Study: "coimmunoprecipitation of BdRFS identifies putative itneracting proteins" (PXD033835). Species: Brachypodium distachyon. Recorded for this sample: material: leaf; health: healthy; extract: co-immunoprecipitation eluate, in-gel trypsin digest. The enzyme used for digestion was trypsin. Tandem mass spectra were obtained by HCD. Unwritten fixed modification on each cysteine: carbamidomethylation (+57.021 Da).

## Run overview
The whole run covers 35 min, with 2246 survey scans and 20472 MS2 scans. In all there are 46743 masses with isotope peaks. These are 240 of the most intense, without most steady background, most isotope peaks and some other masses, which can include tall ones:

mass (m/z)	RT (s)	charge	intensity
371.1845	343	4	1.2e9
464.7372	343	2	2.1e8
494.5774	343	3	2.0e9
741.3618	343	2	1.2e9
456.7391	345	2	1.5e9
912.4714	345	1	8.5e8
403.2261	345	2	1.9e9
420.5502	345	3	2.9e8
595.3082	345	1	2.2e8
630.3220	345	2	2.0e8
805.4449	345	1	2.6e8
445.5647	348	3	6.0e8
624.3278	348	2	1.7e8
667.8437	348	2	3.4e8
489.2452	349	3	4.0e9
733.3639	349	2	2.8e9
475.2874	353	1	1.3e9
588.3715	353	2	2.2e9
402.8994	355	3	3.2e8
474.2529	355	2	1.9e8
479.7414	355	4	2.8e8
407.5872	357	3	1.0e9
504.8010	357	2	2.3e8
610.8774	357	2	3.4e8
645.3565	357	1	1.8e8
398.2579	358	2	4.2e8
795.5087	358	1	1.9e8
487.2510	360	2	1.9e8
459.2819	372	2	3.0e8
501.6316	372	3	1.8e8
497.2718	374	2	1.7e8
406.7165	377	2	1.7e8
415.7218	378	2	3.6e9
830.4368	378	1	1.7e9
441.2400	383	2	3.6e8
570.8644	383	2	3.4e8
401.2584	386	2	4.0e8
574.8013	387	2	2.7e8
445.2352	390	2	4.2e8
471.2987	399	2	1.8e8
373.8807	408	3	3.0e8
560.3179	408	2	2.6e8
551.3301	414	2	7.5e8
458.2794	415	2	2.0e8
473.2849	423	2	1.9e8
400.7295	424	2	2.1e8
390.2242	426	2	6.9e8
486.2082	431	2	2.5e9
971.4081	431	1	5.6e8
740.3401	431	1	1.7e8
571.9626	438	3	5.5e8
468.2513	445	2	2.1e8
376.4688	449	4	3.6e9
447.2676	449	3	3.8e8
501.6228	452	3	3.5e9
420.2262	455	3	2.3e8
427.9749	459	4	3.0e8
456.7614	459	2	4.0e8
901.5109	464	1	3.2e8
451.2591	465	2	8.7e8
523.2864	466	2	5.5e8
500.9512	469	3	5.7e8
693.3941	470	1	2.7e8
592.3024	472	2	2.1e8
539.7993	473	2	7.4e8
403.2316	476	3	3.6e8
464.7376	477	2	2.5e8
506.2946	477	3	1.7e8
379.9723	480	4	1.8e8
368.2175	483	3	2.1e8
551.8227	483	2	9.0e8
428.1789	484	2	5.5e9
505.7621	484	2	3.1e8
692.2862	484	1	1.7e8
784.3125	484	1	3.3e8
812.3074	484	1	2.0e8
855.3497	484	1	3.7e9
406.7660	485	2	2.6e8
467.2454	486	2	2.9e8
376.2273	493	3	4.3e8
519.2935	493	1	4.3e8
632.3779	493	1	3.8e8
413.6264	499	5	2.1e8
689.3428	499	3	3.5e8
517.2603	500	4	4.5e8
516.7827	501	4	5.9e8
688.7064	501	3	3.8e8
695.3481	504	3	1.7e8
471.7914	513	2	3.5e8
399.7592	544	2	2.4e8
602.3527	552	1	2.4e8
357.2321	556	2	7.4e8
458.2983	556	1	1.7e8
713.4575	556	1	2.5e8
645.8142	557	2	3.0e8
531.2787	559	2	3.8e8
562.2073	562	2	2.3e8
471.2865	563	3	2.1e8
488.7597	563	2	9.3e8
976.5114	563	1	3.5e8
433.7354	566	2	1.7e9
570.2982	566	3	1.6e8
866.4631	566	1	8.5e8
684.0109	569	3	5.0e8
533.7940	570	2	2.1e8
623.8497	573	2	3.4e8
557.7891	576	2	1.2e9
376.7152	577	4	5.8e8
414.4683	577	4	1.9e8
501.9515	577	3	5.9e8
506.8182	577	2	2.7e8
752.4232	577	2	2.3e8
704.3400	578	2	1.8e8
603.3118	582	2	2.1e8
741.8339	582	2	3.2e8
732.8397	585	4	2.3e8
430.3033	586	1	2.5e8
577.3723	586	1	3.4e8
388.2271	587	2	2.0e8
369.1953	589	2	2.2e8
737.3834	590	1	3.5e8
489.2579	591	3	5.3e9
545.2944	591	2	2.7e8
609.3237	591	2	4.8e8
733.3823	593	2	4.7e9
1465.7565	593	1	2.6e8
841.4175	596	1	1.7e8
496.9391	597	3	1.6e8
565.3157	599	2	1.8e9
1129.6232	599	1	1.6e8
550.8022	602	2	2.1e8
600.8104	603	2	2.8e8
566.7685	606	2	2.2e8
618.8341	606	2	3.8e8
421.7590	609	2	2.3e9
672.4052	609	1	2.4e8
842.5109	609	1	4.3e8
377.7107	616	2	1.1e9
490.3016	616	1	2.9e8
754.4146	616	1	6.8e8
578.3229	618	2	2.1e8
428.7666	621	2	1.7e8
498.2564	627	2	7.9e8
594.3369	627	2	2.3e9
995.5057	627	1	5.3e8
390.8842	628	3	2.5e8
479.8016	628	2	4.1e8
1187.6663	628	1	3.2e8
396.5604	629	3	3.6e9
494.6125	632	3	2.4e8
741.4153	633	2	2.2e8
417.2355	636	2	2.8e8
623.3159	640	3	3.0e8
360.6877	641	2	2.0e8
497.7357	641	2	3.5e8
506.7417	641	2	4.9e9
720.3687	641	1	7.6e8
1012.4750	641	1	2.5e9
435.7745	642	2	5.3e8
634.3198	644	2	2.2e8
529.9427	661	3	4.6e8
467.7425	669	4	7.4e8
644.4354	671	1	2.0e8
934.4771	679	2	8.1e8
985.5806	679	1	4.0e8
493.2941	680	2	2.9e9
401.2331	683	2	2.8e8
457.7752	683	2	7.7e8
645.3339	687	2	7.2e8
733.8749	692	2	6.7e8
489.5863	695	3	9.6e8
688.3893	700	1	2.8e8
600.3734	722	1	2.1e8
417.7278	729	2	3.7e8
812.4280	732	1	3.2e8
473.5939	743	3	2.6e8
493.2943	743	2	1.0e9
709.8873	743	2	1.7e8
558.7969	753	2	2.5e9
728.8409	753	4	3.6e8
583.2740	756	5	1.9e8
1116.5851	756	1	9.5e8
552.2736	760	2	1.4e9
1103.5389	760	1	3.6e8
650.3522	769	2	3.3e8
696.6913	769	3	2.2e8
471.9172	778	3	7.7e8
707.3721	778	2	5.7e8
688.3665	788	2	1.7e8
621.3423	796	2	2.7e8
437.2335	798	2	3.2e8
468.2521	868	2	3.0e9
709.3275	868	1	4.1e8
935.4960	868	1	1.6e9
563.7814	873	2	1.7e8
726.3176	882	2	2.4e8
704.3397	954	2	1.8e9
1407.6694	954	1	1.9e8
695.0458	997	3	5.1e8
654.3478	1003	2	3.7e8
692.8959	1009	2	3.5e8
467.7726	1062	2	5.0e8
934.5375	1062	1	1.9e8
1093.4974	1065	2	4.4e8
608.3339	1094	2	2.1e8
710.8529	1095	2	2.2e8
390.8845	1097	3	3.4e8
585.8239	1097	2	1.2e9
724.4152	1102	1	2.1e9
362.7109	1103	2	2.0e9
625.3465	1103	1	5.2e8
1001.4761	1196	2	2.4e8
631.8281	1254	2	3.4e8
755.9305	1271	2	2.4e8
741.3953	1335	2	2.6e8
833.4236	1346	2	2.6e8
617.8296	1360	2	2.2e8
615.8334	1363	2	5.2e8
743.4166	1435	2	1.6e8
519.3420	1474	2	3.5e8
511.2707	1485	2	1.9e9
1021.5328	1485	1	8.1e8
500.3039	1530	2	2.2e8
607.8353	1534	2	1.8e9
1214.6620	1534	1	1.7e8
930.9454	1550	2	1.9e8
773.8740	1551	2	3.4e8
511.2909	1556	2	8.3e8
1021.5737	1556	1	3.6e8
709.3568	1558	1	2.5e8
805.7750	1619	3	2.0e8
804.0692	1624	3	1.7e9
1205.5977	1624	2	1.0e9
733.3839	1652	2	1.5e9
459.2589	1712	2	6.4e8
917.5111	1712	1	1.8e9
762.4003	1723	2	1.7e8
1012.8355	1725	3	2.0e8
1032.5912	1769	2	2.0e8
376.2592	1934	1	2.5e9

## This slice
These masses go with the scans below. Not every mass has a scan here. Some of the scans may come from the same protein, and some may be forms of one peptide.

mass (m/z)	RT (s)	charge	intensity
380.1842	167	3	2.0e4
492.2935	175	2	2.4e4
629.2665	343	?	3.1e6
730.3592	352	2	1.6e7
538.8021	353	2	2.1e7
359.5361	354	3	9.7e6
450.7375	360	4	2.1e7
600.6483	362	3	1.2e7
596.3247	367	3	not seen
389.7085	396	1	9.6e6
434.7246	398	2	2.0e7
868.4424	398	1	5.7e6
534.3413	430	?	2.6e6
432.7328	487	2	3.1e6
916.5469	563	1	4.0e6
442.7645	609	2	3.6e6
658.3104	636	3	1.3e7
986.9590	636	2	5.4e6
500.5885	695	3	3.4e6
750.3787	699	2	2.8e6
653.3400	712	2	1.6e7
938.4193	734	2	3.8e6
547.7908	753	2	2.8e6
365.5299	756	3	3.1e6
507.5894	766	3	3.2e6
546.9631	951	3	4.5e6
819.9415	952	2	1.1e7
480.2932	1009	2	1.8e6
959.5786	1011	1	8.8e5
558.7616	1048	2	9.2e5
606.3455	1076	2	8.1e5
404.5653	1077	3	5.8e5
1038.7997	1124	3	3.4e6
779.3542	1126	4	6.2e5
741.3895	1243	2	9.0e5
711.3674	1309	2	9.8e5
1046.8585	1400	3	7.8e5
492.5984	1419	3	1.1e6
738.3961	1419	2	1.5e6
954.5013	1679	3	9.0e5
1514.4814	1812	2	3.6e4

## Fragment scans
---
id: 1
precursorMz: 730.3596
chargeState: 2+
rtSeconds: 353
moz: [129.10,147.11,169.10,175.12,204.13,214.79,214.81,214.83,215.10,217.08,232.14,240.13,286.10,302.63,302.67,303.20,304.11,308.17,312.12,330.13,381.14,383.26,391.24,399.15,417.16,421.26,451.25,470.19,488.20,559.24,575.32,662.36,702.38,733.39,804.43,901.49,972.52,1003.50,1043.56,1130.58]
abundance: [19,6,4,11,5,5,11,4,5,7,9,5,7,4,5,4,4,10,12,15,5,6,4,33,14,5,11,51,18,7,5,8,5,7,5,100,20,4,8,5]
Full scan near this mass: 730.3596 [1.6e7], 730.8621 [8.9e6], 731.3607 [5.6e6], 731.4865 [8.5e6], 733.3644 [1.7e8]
Explained peaks: 169.10 = int. AP, 175.12 = y1, 215.10 = b2, 217.08 = int. TD, 240.13 = int. AAP, 286.10 = int. TDS-18, 304.11 = int. TDS, 312.12 = b3-18, 330.13 = b3, 399.15 = b4-18, 417.16 = b4, 451.25 = y10^2+, 470.19 = b5-18, 488.20 = b5, 559.24 = b6, 575.32 = y6, 662.36 = y7, 733.39 = y8, 804.43 = y9, 901.49 = y10, 972.52 = y11, 1043.56 = y12, 1130.58 = y13
Assignment: [+42.0106]-ATDSAAPAASGAGSKR [firm, 99%]
From: Probable 6-phosphogluconolactonase (LOC100845033, A0A2K2CSK9)

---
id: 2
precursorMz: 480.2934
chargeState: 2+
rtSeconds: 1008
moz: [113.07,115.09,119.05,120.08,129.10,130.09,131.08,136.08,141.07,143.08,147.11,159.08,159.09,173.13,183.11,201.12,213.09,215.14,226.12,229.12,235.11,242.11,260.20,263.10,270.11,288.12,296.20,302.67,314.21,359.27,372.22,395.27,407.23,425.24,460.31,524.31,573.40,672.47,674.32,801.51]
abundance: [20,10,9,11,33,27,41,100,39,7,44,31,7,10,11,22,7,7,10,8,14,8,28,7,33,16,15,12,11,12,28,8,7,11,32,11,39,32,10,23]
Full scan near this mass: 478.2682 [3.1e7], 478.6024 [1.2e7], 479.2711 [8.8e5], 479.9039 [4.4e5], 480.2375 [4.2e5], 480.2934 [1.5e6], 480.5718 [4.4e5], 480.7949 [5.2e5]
Explained peaks: 129.10 = y1-18, 130.09 = y1-17, 131.08 = a2, 141.07 = b2-18, 147.11 = y1, 159.08 = b2, 173.13 = int. TV-28, 183.11 = int. TV-18, 201.12 = int. TV, 215.14 = int. LT, 229.12 = int. EV, 260.20 = y2, 270.11 = b3-18, 288.12 = b3, 296.20 = int. VLT-18, 314.21 = int. VLT, 359.27 = y3, 460.31 = y4, 573.40 = y5, 672.47 = y6, 801.51 = y7
Assignment: GTEVLTVIK [firm, 99%]
From: Germin-like protein (LOC100842710, I1J1V9)

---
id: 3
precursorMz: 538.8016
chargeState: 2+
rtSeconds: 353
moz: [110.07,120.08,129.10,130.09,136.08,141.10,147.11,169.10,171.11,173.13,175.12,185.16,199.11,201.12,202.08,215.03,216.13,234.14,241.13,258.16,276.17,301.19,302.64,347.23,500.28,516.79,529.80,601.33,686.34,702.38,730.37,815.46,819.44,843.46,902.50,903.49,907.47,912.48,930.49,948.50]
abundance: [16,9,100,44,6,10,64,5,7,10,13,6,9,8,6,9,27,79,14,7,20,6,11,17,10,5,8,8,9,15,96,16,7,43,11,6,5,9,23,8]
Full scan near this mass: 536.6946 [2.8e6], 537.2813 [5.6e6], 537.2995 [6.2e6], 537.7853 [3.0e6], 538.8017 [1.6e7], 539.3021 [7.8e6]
Explained peaks: 129.10 = y1-18, 130.09 = y1-17, 147.11 = y1, 173.13 = int. LS-28, 201.12 = int. LS, 216.13 = y2-18, 234.14 = y2, 241.13 = b2-17, 258.16 = b2, 347.23 = y3, 500.28 = b4, 529.80 = parent-18^2+, 601.33 = b5, 702.38 = a6, 730.37 = b6, 815.46 = a7, 819.44 = y7, 843.46 = b7, 902.50 = a8, 912.48 = b8-18, 930.49 = b8
Assignment: TRIETELSK [firm, 99%]
From: GF14a protein (GF14a, I1GP65)

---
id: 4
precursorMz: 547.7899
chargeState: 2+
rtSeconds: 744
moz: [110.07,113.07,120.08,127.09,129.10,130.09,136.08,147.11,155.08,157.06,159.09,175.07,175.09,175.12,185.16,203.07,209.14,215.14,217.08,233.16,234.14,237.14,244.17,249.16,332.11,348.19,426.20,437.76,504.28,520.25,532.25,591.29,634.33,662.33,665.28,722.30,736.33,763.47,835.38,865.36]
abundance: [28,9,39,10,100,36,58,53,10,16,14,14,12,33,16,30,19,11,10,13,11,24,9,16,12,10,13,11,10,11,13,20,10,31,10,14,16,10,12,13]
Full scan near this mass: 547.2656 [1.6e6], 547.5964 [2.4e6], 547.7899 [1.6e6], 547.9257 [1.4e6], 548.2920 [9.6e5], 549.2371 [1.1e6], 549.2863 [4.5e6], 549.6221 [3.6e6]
Explained peaks: 120.08 = immonium F, 129.10 = y1-18, 130.09 = y1-17, 147.11 = y1, 175.07 = a2, 203.07 = b2, 332.11 = b3, 437.76 = y7-18^2+, 504.28 = int. FKDI, 722.30 = b6, 763.47 = y6, 835.38 = b7
Assignment: SDEFKDIIK [firm, 99%]
From: fumarate hydratase (LOC100821540, I1H5P4)

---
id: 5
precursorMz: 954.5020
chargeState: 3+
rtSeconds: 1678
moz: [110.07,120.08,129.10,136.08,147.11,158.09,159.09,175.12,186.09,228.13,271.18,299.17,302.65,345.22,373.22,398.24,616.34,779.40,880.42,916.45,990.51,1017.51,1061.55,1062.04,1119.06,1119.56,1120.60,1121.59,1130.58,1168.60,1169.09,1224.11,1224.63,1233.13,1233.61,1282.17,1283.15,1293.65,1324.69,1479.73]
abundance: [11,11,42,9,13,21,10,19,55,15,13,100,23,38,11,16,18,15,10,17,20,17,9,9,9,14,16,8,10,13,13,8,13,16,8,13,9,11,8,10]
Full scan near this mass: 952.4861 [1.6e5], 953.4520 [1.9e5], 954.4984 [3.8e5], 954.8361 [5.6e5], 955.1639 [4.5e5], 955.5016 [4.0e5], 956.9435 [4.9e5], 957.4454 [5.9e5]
Explained peaks: 110.07 = immonium H, 120.08 = immonium F, 136.08 = immonium Y, 158.09 = a2, 159.09 = immonium W, 175.12 = y1, 186.09 = b2, 228.13 = int. VQ, 271.18 = a3, 299.17 = b3, 345.22 = y3, 373.22 = int. PFK, 398.24 = b4, 616.34 = y6, 779.40 = y7, 916.45 = y8, 990.51 = y16^2+, 1017.51 = y9, 1061.55 = y18^2+, 1119.06 = y19^2+, 1119.56 = y19^2+ M+1, 1130.58 = y10, 1168.60 = y20^2+, 1224.11 = y21-17^2+, 1282.17 = y22^2+, 1293.65 = y11, 1479.73 = y12
Assignment: NAIVQVDAAPFKQWYLTHYGVDIGR [firm, 99%]
From: 40S ribosomal protein S8 (LOC100842054, I1I9Q9)

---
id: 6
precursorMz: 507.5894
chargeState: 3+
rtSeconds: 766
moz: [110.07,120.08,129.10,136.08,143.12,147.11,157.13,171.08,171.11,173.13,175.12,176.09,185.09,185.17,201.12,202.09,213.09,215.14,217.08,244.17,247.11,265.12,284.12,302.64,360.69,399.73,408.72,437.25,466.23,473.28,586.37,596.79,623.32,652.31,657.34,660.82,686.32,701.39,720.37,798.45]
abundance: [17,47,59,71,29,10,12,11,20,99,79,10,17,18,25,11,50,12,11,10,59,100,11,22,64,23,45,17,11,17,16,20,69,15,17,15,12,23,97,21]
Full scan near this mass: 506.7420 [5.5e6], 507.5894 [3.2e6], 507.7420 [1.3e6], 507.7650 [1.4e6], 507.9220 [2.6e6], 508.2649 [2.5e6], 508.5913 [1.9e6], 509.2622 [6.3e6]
Explained peaks: 120.08 = immonium F, 173.13 = a2, 175.12 = y1, 201.12 = b2, 408.72 = y7^2+, 466.23 = y8^2+, 596.79 = y10^2+, 652.31 = y11-17^2+, 660.82 = y11^2+, 686.32 = y6-17
Assignment: SLQNFDIGGERER [good, 90%]
From: fumarate hydratase (LOC100821540, I1H5P4)

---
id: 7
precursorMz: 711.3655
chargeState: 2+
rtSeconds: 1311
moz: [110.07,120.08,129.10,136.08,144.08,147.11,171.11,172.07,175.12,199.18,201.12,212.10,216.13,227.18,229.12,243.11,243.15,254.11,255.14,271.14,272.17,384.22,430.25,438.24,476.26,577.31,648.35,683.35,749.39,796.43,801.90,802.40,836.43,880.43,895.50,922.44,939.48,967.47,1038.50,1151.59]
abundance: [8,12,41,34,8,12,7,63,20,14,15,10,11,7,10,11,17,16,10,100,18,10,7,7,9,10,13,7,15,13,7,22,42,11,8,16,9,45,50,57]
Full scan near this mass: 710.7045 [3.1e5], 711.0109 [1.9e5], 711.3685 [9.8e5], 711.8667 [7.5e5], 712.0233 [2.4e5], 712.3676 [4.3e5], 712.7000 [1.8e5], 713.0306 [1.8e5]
Explained peaks: 120.08 = immonium F, 144.08 = a2, 172.07 = b2, 175.12 = y1, 243.15 = a3, 254.11 = b3-17, 255.14 = y2-17, 271.14 = b3, 272.17 = y2, 384.22 = b4, 438.24 = b5-17, 476.26 = y4, 577.31 = y5, 648.35 = y6, 749.39 = y7, 836.43 = y8, 967.47 = y9, 1038.50 = y10, 1151.59 = y11
Assignment: NGVLAMSTATGFPR [firm, 99%]
From: Probable 6-phosphogluconolactonase (LOC100845033, A0A2K2CSK9)

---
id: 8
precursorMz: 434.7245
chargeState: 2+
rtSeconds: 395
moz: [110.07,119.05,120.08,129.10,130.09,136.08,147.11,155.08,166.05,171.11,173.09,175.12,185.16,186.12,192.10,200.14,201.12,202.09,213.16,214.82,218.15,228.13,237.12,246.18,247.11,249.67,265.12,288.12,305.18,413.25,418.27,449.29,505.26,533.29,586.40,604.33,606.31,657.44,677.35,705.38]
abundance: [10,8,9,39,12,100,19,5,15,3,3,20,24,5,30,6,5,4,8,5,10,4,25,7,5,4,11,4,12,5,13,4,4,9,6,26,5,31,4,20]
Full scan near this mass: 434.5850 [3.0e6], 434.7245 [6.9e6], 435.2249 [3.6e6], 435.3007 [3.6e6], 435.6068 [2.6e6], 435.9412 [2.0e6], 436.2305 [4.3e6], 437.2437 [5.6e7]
Explained peaks: 129.10 = y1-18, 130.09 = y1-17, 136.08 = immonium Y, 147.11 = y1, 155.08 = int. TA-18, 173.09 = int. TA, 200.14 = y2-18, 201.12 = y2-17, 218.15 = y2, 237.12 = a2, 247.11 = b2-18, 265.12 = b2, 288.12 = int. TAD, 305.18 = y3, 418.27 = y4, 533.29 = y5, 604.33 = y6, 705.38 = y7
Assignment: YTADLSAK [firm, 99%]
From: Probable 6-phosphogluconolactonase (LOC100845033, A0A2K2CSK9)

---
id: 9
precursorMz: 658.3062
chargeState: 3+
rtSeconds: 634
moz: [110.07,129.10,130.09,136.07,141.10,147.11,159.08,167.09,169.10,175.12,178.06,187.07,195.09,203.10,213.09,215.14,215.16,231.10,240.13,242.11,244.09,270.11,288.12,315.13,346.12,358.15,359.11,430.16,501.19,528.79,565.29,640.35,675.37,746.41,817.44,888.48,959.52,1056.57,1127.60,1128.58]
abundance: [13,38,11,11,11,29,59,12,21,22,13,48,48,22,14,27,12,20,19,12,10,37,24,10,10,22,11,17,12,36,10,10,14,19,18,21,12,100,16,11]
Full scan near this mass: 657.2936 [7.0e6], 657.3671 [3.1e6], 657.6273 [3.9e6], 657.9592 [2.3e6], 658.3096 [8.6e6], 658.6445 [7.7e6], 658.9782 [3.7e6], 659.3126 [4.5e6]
Explained peaks: 129.10 = y1-18, 130.09 = y1-17, 141.10 = int. AP-28, 147.11 = y1, 159.08 = a2, 169.10 = int. AP, 187.07 = b2, 203.10 = int. TE-28, 213.09 = int. TE-18, 231.10 = int. TE, 240.13 = int. AAP, 270.11 = b3-18, 288.12 = b3, 528.79 = y11^2+, 675.37 = y6, 746.41 = y7, 817.44 = y8, 888.48 = y9, 959.52 = y10, 1056.57 = y11, 1127.60 = y12
Assignment: DATEDGDAAAPAAAAAEEAKK [firm, 99%]
From: a variant or close relative of 40S ribosomal protein S8 (LOC100842054, I1I9Q9)

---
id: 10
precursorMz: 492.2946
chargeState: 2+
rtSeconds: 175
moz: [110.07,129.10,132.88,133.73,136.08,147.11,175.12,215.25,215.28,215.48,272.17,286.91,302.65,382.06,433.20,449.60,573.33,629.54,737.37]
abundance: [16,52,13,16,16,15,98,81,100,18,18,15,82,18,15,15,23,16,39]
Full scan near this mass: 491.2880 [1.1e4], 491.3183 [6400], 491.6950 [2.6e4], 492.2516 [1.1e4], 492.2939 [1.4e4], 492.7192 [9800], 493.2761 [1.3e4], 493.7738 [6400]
Explained peaks: no ion series assigned
Assignment: no confident match

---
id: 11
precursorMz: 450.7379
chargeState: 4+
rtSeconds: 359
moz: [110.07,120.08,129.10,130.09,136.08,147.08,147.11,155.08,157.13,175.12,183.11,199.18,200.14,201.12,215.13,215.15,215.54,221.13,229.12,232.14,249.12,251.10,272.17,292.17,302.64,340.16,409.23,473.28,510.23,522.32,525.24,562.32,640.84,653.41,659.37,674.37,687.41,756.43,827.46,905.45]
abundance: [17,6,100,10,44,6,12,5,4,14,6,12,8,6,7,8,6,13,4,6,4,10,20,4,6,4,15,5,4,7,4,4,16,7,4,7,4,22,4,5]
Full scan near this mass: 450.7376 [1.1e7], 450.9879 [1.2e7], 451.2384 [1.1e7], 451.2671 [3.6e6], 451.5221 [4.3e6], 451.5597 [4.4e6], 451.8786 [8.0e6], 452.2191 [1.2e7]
Explained peaks: 110.07 = immonium H, 136.08 = immonium Y, 175.12 = y1, 201.12 = a2, 229.12 = b2, 272.17 = y2, 340.16 = int. PGGQ, 409.23 = y3, 522.32 = y4, 525.24 = int. PGGQNA, 640.84 = y12^2+, 659.37 = y5, 756.43 = y6, 827.46 = y7
Assignment: IDYKPGGQNAPHIHPR [firm, 99%]
From: Germin-like protein (LOC100842710, I1J1V9)

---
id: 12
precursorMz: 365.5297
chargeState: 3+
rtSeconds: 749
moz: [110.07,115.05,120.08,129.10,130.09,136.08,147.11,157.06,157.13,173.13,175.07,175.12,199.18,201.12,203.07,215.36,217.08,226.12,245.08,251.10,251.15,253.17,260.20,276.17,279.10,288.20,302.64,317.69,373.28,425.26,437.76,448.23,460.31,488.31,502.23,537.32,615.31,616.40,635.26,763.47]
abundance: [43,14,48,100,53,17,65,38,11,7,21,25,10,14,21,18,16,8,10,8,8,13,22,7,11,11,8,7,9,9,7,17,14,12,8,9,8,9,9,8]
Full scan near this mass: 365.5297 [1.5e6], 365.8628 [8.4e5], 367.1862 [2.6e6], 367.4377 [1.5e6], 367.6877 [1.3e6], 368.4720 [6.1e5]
The same neutral mass as scan 4, in a different charge state and at about the same time. The peaks in common include that scan's b2, y1 and y6.
Explained peaks: 120.08 = immonium F, 129.10 = y1-18, 130.09 = y1-17, 147.11 = y1, 175.07 = a2, 203.07 = b2, 260.20 = y2, 373.28 = y3, 437.76 = y7-18^2+, 488.31 = y4, 616.40 = y5, 763.47 = y6
Assignment: SDEFKDIIK [firm, 99%]
From: fumarate hydratase (LOC100821540, I1H5P4)

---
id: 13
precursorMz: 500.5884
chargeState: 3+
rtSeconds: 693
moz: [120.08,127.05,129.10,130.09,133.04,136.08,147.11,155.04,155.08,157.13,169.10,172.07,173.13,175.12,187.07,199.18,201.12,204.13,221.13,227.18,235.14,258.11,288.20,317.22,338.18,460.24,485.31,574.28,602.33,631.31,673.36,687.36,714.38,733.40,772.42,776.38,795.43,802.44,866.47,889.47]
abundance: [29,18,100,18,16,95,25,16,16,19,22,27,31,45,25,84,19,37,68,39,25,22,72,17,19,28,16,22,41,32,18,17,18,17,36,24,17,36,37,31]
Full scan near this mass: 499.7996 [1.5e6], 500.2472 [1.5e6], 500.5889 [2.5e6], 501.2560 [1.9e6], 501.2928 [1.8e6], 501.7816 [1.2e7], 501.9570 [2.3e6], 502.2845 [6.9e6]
Explained peaks: 136.08 = immonium Y, 155.04 = b2-17, 172.07 = b2, 175.12 = y1, 338.18 = y2, 795.43 = y6, 866.47 = y7
Assignment: GNEAYVASIKEYR [good, 90%]
From: GF14a protein (GF14a, I1GP65)

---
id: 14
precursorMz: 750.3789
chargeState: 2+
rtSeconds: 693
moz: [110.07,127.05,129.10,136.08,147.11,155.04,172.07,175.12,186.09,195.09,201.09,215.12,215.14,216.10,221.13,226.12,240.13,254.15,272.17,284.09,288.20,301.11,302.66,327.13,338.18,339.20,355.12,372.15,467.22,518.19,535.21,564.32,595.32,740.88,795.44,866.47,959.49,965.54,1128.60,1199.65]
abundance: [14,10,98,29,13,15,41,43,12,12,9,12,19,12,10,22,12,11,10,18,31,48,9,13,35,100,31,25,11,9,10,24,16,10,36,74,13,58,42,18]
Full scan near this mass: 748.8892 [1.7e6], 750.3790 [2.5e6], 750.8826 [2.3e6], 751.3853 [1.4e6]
The same neutral mass as scan 13, at another charge and at about the same time. The peaks in common include scan 13's b2, y1, y2, y6 and y7.
Explained peaks: 136.08 = immonium Y, 155.04 = b2-17, 172.07 = b2, 175.12 = y1, 201.09 = int. EA, 284.09 = b3-17, 301.11 = b3, 338.18 = y2, 355.12 = b4-17, 372.15 = b4, 467.22 = y3, 518.19 = b5-17, 535.21 = b5, 595.32 = y4, 795.44 = y6, 866.47 = y7, 965.54 = y8, 1128.60 = y9, 1199.65 = y10
Assignment: GNEAYVASIKEYR [firm, 99%]
From: GF14a protein (GF14a, I1GP65)

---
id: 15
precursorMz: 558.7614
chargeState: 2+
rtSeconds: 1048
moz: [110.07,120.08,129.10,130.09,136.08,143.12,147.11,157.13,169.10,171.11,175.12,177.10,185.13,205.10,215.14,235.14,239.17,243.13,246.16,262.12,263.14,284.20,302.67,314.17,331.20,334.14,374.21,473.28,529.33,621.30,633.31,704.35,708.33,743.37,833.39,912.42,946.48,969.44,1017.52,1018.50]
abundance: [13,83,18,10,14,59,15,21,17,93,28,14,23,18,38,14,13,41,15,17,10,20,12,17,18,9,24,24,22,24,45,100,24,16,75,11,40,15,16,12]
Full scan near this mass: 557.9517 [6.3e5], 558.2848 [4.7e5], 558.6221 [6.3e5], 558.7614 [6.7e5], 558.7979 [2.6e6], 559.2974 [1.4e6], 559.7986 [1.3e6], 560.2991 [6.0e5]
Explained peaks: 120.08 = immonium F, 136.08 = immonium Y, 175.12 = y1, 177.10 = a2, 205.10 = b2, 262.12 = b3, 621.30 = y5, 708.33 = y6, 912.42 = y8, 969.44 = y9
Assignment: FGGFSPEGYR [firm, 99%]
From: TLDc domain-containing protein (LOC100824011, I1IMI5)

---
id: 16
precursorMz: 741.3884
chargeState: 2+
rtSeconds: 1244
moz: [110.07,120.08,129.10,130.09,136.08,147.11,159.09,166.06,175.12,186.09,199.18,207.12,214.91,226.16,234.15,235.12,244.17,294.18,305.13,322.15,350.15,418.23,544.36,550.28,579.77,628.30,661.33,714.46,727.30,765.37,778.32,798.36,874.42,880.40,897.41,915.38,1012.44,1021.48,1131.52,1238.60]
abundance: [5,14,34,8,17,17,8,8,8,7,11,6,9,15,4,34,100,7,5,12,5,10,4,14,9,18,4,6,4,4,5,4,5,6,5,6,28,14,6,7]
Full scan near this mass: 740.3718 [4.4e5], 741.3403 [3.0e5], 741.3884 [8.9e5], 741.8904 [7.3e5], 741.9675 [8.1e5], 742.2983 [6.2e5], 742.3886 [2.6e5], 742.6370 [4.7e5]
Explained peaks: no ion series assigned
Assignment: no confident match

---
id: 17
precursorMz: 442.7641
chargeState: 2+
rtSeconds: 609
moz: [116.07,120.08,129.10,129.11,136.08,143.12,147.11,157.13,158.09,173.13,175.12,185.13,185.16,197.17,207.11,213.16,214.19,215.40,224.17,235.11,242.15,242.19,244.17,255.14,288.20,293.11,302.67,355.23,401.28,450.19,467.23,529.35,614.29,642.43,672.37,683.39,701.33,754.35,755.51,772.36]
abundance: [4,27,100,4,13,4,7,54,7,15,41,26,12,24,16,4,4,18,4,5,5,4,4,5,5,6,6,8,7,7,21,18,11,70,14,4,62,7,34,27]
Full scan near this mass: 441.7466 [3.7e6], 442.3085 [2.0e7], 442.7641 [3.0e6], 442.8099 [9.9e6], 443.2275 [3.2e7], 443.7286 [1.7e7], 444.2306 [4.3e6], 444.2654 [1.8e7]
Explained peaks: 129.11 = immonium R, 158.09 = y1-17, 175.12 = y1, 185.16 = a2, 213.16 = b2, 255.14 = y2-17, 672.37 = y6
Assignment: VLASELPR [speculative, 15%]; IVDTPALR [speculative, 10%]
Different peptides fit this precursor.
From: Uroporphyrinogen-III synthase (LOC100827314, I1H8V5), if the peptide is right

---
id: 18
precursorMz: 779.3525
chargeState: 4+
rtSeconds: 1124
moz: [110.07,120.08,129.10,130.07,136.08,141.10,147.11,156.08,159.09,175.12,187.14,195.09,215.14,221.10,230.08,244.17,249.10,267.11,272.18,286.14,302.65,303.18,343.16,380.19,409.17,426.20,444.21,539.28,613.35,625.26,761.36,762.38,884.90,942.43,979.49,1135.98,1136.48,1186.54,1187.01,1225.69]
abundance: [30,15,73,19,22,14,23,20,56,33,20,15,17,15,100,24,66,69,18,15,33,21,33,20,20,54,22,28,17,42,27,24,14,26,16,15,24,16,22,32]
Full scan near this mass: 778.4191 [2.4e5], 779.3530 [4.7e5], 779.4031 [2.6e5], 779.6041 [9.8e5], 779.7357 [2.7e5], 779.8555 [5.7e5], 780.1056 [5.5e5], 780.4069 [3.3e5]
Explained peaks: 110.07 = immonium H, 156.08 = y1, 159.09 = immonium W, 195.09 = y2-18, 230.08 = b2, 343.16 = b3, 426.20 = b4-18, 444.21 = b4, 539.28 = b5-18, 625.26 = y6, 884.90 = y17^2+, 942.43 = y18^2+, 1135.98 = y22^2+, 1136.48 = y22^2+ M+1
Assignment: DNLTLWTSDNADEGGDEIKEASKPEGEGH [good, 90%]
From: GF14a protein (GF14a, I1GP65)

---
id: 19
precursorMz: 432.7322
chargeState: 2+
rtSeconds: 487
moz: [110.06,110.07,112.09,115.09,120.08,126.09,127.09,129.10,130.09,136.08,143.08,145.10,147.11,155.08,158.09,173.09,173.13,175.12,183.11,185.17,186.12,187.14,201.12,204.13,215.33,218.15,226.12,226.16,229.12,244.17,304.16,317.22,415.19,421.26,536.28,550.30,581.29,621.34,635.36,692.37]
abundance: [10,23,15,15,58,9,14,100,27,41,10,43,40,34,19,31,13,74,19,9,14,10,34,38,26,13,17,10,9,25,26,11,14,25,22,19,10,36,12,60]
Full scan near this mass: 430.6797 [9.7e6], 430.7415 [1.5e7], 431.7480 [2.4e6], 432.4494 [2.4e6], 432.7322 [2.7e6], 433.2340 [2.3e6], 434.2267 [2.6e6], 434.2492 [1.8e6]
Explained peaks: 112.09 = immonium R-17, 115.09 = int. AA-28, 120.08 = immonium F, 143.08 = int. AA, 145.10 = a2, 155.08 = b2-18, 158.09 = y1-17, 173.09 = b2, 175.12 = y1, 226.12 = b3-18, 421.26 = y3, 550.30 = y4, 621.34 = y5, 692.37 = y6
Assignment: ATAAEFVR [firm, 99%]
From: Ketoreductase domain-containing protein (LOC100842415, A0A0Q3IAV1)

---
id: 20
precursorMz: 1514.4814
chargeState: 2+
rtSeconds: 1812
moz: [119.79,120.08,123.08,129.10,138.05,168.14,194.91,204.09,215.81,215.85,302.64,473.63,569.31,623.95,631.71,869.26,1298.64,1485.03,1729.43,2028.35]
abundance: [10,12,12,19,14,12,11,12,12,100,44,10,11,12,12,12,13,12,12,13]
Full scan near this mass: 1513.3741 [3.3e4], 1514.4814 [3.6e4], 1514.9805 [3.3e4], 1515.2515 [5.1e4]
Explained peaks: no ion series assigned
Assignment: unassigned

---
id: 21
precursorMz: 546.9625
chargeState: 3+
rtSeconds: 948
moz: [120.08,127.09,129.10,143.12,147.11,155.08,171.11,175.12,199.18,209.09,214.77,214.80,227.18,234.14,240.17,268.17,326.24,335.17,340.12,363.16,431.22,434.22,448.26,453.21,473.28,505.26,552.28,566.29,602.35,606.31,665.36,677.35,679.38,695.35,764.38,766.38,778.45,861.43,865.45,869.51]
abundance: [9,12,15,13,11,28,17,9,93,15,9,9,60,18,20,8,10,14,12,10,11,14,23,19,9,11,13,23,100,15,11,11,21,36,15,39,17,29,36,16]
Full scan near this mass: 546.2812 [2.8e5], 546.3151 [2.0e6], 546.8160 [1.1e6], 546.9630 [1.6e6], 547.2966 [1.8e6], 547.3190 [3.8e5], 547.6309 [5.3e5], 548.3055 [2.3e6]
Explained peaks: 129.10 = y1-18, 147.11 = y1, 199.18 = a2, 227.18 = b2, 234.14 = y2, 340.12 = int. DSH, 431.22 = y9^2+, 434.22 = y4, 453.21 = int. LDSH, 566.29 = b5, 606.31 = y6, 677.35 = y7, 679.38 = b6, 764.38 = y8, 778.45 = b7, 861.43 = y9
Assignment: LLDSHLVPSATAAESK [firm, 99%]
From: GF14a protein (GF14a, I1GP65)
Probably mixed in: LIVAGASAYAR, 2+, precursor 546.32. Ions: 175.12 = y1, 326.24 = b3, 695.35 = y7, 766.38 = y8, 865.45 = y9

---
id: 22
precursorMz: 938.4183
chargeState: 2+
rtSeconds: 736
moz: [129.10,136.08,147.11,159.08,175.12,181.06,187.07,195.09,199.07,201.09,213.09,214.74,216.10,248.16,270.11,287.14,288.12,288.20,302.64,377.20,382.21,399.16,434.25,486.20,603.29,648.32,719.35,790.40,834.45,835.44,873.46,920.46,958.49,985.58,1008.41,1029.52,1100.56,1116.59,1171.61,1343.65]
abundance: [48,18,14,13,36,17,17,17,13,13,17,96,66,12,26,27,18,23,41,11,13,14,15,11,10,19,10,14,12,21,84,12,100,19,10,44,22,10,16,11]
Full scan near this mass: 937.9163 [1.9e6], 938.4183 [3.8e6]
Explained peaks: 129.10 = y1-18, 147.11 = y1, 159.08 = a2, 187.07 = b2, 248.16 = y2, 270.11 = b3-18, 288.12 = b3, 377.20 = y3, 382.21 = int. PAAAA, 399.16 = b4-18, 648.32 = y6, 719.35 = y7, 790.40 = y8, 958.49 = y10, 1029.52 = y11, 1100.56 = y12, 1171.61 = y13, 1343.65 = y15
Assignment: DATEDGDAAAPAAAAAEETK at M+1 [firm, 99%]
From: 40S ribosomal protein S8 (LOC100842054, I1I9Q9)

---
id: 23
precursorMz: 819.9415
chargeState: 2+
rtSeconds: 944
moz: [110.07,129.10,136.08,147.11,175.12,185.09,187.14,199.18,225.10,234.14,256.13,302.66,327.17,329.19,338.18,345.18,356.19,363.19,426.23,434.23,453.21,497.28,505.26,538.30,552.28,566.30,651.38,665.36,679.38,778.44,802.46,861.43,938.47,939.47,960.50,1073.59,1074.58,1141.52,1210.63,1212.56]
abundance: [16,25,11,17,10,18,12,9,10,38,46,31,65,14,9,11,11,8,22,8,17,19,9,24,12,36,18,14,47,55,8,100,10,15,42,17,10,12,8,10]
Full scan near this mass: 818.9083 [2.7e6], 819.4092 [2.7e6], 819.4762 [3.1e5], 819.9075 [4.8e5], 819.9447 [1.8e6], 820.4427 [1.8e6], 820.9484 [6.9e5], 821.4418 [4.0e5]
Same neutral mass as scan 21, at another charge and at about the same time. Shared peaks include that scan's b5, b6, b7, y1, y2, y4 and y9.
Explained peaks: 110.07 = immonium H, 129.10 = y1-18, 147.11 = y1, 185.09 = int. PS, 199.18 = a2, 225.10 = int. SH, 234.14 = y2, 256.13 = int. PSA, 338.18 = int. SHL, 345.18 = y3-18, 363.19 = y3, 434.23 = y4, 453.21 = int. LDSH, 505.26 = y5, 538.30 = a5, 566.30 = b5, 651.38 = a6, 679.38 = b6, 778.44 = b7, 861.43 = y9, 960.50 = y10, 1073.59 = y11, 1210.63 = y12
Assignment: LLDSHLVPSATAAESK [firm, 99%]
From: GF14a protein (GF14a, I1GP65)

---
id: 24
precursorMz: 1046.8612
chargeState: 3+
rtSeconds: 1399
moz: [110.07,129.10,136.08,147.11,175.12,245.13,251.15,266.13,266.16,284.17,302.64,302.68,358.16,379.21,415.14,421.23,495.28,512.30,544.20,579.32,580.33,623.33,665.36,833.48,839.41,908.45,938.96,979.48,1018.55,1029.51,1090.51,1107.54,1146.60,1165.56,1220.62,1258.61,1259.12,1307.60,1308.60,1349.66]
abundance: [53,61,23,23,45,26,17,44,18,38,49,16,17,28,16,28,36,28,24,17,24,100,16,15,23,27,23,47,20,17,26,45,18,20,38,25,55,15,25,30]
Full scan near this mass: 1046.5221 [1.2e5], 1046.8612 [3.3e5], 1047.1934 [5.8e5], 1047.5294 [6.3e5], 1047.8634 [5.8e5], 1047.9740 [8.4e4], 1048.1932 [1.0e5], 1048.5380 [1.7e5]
Explained peaks: 110.07 = immonium H, 129.10 = y1-18, 147.11 = y1, 245.13 = b2, 251.15 = int. IH, 266.13 = int. HQ, 266.16 = y2-18, 284.17 = y2, 379.21 = int. IHQ, 421.23 = y3, 495.28 = b4, 623.33 = b5, 665.36 = y5, 833.48 = b7, 908.45 = y7, 979.48 = y8, 1018.55 = b10, 1090.51 = y9-17, 1107.54 = y9, 1146.60 = b11, 1220.62 = y10, 1258.61 = y23^2+, 1259.12 = y23^2+ M+1, 1349.66 = y11
Assignment: IMIHQPLGGAQGQETDLEIQANEMLHHK [firm, 99%]
From: ATP-dependent Clp protease proteolytic subunit (LOC100831676, I1H672)

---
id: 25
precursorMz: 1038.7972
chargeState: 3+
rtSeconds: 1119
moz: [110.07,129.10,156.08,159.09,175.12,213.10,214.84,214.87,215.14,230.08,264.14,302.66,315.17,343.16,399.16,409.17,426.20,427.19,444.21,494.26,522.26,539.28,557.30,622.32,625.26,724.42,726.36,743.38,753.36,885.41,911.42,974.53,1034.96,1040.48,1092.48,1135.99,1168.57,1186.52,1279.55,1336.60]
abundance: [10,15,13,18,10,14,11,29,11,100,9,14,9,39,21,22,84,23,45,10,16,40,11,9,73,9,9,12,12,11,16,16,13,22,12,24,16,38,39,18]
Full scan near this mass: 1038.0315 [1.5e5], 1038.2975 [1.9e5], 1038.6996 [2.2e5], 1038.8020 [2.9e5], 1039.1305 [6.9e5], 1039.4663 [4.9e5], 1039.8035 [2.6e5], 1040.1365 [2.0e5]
The same neutral mass as scan 18, in a different charge state and at about the same time. The peaks in common include that scan's b2, b3, b4, y1, y6 and y22^2+.
Explained peaks: 110.07 = immonium H, 156.08 = y1, 159.09 = immonium W, 213.10 = y2, 215.14 = int. LT, 230.08 = b2, 315.17 = a3, 343.16 = b3, 399.16 = y4, 426.20 = b4-18, 444.21 = b4, 539.28 = b5-18, 557.30 = b5, 625.26 = y6, 726.36 = b6-17, 743.38 = b6, 753.36 = y7, 911.42 = y9, 1034.96 = y20^2+, 1040.48 = y10, 1092.48 = y21^2+, 1135.99 = y22^2+, 1168.57 = y11, 1186.52 = y23^2+, 1279.55 = y24^2+
Assignment: DNLTLWTSDNADEGGDEIKEASKPEGEGH [firm, 99%]
From: GF14a protein (GF14a, I1GP65)

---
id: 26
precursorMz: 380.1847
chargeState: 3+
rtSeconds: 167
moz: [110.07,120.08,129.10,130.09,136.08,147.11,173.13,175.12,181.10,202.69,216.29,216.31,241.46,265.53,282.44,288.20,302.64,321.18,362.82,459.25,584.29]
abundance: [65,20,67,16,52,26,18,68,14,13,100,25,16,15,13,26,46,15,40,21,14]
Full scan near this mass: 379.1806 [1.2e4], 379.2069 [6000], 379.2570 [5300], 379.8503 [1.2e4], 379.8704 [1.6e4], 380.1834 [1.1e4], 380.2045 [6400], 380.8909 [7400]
Explained peaks: no ion series assigned
Assignment: unidentified

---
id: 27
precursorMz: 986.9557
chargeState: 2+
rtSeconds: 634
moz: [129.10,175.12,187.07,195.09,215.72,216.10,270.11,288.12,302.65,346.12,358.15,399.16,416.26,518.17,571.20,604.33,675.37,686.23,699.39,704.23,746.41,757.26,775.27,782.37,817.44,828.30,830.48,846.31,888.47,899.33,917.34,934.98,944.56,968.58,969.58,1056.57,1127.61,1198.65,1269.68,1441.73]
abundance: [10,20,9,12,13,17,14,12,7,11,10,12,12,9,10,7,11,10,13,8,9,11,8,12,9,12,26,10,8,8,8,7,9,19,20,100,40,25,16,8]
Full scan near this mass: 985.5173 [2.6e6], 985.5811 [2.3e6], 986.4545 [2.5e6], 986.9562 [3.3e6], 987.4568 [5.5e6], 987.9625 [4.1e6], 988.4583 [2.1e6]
Same neutral mass as scan 9, at another charge and at about the same time. Shared peaks include that scan's b2, b3, y6, y7, y8, y9, y11 and y12.
Explained peaks: 129.10 = y1-18, 187.07 = b2, 270.11 = b3-18, 288.12 = b3, 346.12 = int. TED, 399.16 = b4-18, 571.20 = b6-18, 604.33 = y5, 675.37 = y6, 686.23 = b7-18, 704.23 = b7, 746.41 = y7, 757.26 = b8-18, 775.27 = b8, 817.44 = y8, 828.30 = b9-18, 846.31 = b9, 888.47 = y9, 899.33 = b10-18, 917.34 = b10, 1056.57 = y11, 1127.61 = y12, 1198.65 = y13, 1269.68 = y14, 1441.73 = y16
Assignment: DATEDGDAAAPAAAAAEEAKK [firm, 99%]
From: a variant or close relative of 40S ribosomal protein S8 (LOC100842054, I1I9Q9)

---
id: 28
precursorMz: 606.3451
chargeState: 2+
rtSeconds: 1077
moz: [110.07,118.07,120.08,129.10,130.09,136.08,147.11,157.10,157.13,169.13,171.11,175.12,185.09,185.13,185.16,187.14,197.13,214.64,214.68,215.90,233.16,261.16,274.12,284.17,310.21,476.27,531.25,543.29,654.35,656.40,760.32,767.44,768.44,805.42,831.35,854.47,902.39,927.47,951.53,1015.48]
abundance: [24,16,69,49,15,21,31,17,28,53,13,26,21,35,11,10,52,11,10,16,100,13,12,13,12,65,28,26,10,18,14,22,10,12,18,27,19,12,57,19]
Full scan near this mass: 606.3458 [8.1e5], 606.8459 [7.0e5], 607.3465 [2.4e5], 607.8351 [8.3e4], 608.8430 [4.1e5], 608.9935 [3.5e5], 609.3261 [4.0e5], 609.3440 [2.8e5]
Explained peaks: 110.07 = immonium H, 120.08 = immonium F, 129.10 = y1-18, 130.09 = y1-17, 147.11 = y1, 157.10 = int. PS-28, 185.09 = int. PS, 233.16 = a2, 261.16 = b2, 284.17 = y2, 476.27 = y8^2+, 654.35 = y5, 767.44 = y6, 854.47 = y7, 951.53 = y8
Assignment: FIPSLEQLHK [firm, 99%]
From: fumarate hydratase (LOC100821540, I1H5P4)

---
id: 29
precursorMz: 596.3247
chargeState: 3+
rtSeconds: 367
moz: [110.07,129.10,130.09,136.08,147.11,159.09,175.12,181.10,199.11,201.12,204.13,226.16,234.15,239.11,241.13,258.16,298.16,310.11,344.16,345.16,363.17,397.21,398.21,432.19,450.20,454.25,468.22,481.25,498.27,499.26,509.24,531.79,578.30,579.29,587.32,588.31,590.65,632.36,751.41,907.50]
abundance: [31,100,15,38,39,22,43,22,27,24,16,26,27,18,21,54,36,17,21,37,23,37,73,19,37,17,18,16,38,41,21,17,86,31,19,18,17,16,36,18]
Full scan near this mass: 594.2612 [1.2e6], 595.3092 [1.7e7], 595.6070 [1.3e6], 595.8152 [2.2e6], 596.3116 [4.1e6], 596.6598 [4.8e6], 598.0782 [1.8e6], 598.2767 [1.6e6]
Explained peaks: 110.07 = immonium H, 159.09 = immonium W, 175.12 = y1, 258.16 = a2, 298.16 = y5^2+, 454.25 = y8^2+, 481.25 = y4-17, 498.27 = y4, 578.30 = y5-17, 588.31 = b10-17^2+, 590.65 = parent-17^3+, 632.36 = y11^2+, 751.41 = y13^2+, 907.50 = y8
Assignment: WVTHIKDSPKPPPER [good, 90%]
From: Probable 6-phosphogluconolactonase (LOC100845033, A0A2K2CSK9)

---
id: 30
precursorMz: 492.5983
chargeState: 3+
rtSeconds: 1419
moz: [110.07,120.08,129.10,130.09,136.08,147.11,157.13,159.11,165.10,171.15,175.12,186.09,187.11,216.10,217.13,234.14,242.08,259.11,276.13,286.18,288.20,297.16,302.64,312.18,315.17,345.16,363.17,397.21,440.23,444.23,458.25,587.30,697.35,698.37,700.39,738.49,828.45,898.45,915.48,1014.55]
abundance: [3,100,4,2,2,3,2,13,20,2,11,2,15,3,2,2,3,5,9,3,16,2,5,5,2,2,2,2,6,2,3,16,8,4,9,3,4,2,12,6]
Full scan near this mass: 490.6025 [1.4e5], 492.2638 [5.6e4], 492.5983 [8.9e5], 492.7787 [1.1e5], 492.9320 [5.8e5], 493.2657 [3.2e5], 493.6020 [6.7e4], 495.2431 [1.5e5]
Explained peaks: 110.07 = immonium H, 120.08 = immonium F, 159.11 = int. SV-28, 175.12 = y1, 187.11 = int. SV, 216.10 = int. QS, 259.11 = b2-17, 276.13 = b2, 286.18 = int. SVV, 297.16 = int. QSV-18, 312.18 = y2, 315.17 = int. QSV, 345.16 = b3-18, 363.17 = b3, 440.23 = y3, 444.23 = b4-18, 458.25 = y7^2+, 587.30 = y4, 700.39 = y5, 828.45 = y6, 898.45 = y7-17, 915.48 = y7, 1014.55 = y8
Assignment: FQSVVSQLFQHR [firm, 99%]
From: ATP-dependent Clp protease proteolytic subunit (LOC100831676, I1H672)

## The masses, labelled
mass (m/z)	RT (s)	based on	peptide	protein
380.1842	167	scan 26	unlabelled	-
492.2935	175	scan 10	unlabelled	-
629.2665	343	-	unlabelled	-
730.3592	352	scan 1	[+42.0106]-ATDSAAPAASGAGSKR	Probable 6-phosphogluconolactonase (A0A2K2CSK9)
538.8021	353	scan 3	TRIETELSK	GF14a
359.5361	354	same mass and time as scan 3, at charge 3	TRIETELSK	GF14a
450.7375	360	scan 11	IDYKPGGQNAPHIHPR	Germin-like protein (I1J1V9)
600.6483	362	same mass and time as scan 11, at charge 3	IDYKPGGQNAPHIHPR	Germin-like protein (I1J1V9)
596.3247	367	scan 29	WVTHIKDSPKPPPER	Probable 6-phosphogluconolactonase (A0A2K2CSK9)
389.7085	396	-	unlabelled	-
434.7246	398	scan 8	YTADLSAK	Probable 6-phosphogluconolactonase (A0A2K2CSK9)
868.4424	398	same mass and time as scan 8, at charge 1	YTADLSAK	Probable 6-phosphogluconolactonase (A0A2K2CSK9)
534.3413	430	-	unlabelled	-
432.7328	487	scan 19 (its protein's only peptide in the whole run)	ATAAEFVR	Ketoreductase domain-containing protein (A0A0Q3IAV1) (rests on one peptide)
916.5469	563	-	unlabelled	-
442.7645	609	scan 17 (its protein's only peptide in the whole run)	VLASELPR (only a guess)	Uroporphyrinogen-III synthase (I1H8V5), if the peptide is right (rests on one peptide)
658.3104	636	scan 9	DATEDGDAAAPAAAAAEEAKK	a variant or close relative of 40S ribosomal protein S8 (I1I9Q9)
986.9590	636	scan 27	DATEDGDAAAPAAAAAEEAKK	a variant or close relative of 40S ribosomal protein S8 (I1I9Q9)
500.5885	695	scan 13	GNEAYVASIKEYR	GF14a
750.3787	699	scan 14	GNEAYVASIKEYR	GF14a
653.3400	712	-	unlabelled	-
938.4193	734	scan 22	DATEDGDAAAPAAAAAEETK at M+1	40S ribosomal protein S8 (I1I9Q9)
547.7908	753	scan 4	SDEFKDIIK	fumarate hydratase (I1H5P4)
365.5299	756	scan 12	SDEFKDIIK	fumarate hydratase (I1H5P4)
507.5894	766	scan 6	SLQNFDIGGERER	fumarate hydratase (I1H5P4)
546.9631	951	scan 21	LLDSHLVPSATAAESK	GF14a
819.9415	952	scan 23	LLDSHLVPSATAAESK	GF14a
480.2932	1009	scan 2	GTEVLTVIK	Germin-like protein (I1J1V9)
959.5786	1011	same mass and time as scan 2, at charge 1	GTEVLTVIK	Germin-like protein (I1J1V9)
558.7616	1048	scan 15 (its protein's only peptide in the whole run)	FGGFSPEGYR	TLDc domain-containing protein (I1IMI5) (rests on one peptide)
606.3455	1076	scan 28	FIPSLEQLHK	fumarate hydratase (I1H5P4)
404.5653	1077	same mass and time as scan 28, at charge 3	FIPSLEQLHK	fumarate hydratase (I1H5P4)
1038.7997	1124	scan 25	DNLTLWTSDNADEGGDEIKEASKPEGEGH	GF14a
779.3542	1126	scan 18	DNLTLWTSDNADEGGDEIKEASKPEGEGH	GF14a
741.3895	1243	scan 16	unlabelled	-
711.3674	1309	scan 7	NGVLAMSTATGFPR	Probable 6-phosphogluconolactonase (A0A2K2CSK9)
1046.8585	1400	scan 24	IMIHQPLGGAQGQETDLEIQANEMLHHK	ATP-dependent Clp protease proteolytic subunit (I1H672)
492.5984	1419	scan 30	FQSVVSQLFQHR	ATP-dependent Clp protease proteolytic subunit (I1H672)
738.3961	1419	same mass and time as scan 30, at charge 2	FQSVVSQLFQHR	ATP-dependent Clp protease proteolytic subunit (I1H672)
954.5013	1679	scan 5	NAIVQVDAAPFKQWYLTHYGVDIGR	40S ribosomal protein S8 (I1I9Q9)
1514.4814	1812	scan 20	unlabelled	-

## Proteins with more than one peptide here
- Scans 1, 7, 8 and 29: 4 peptides of Probable 6-phosphogluconolactonase (LOC100845033, A0A2K2CSK9). These scans cover residues 2-17, 35-42, 143-156 and 186-200 of its 268 residues.
- Scans 2 and 11: 2 peptides of Germin-like protein (LOC100842710, I1J1V9). These scans cover residues 99-123 of its 256 residues.
- Scans 3, 13, 14, 18, 21, 23 and 25: 4 peptides of GF14a protein (GF14a, I1GP65). These scans cover residues 80-101, 109-124 and 232-260 of its 260 residues.
- Scans 4, 6, 12 and 28: 3 peptides of fumarate hydratase (LOC100821540, I1H5P4). These scans cover residues 59-71, 190-199 and 205-213 of its 494 residues.
- Scans 5, 9, 22 and 27: 3 peptides of 40S ribosomal protein S8 (LOC100842054, I1I9Q9) or of its close relatives.
- Scans 24 and 30: 2 peptides of ATP-dependent Clp protease proteolytic subunit (LOC100831676, I1H672). These scans cover residues 95-106 and 198-225 of its 282 residues.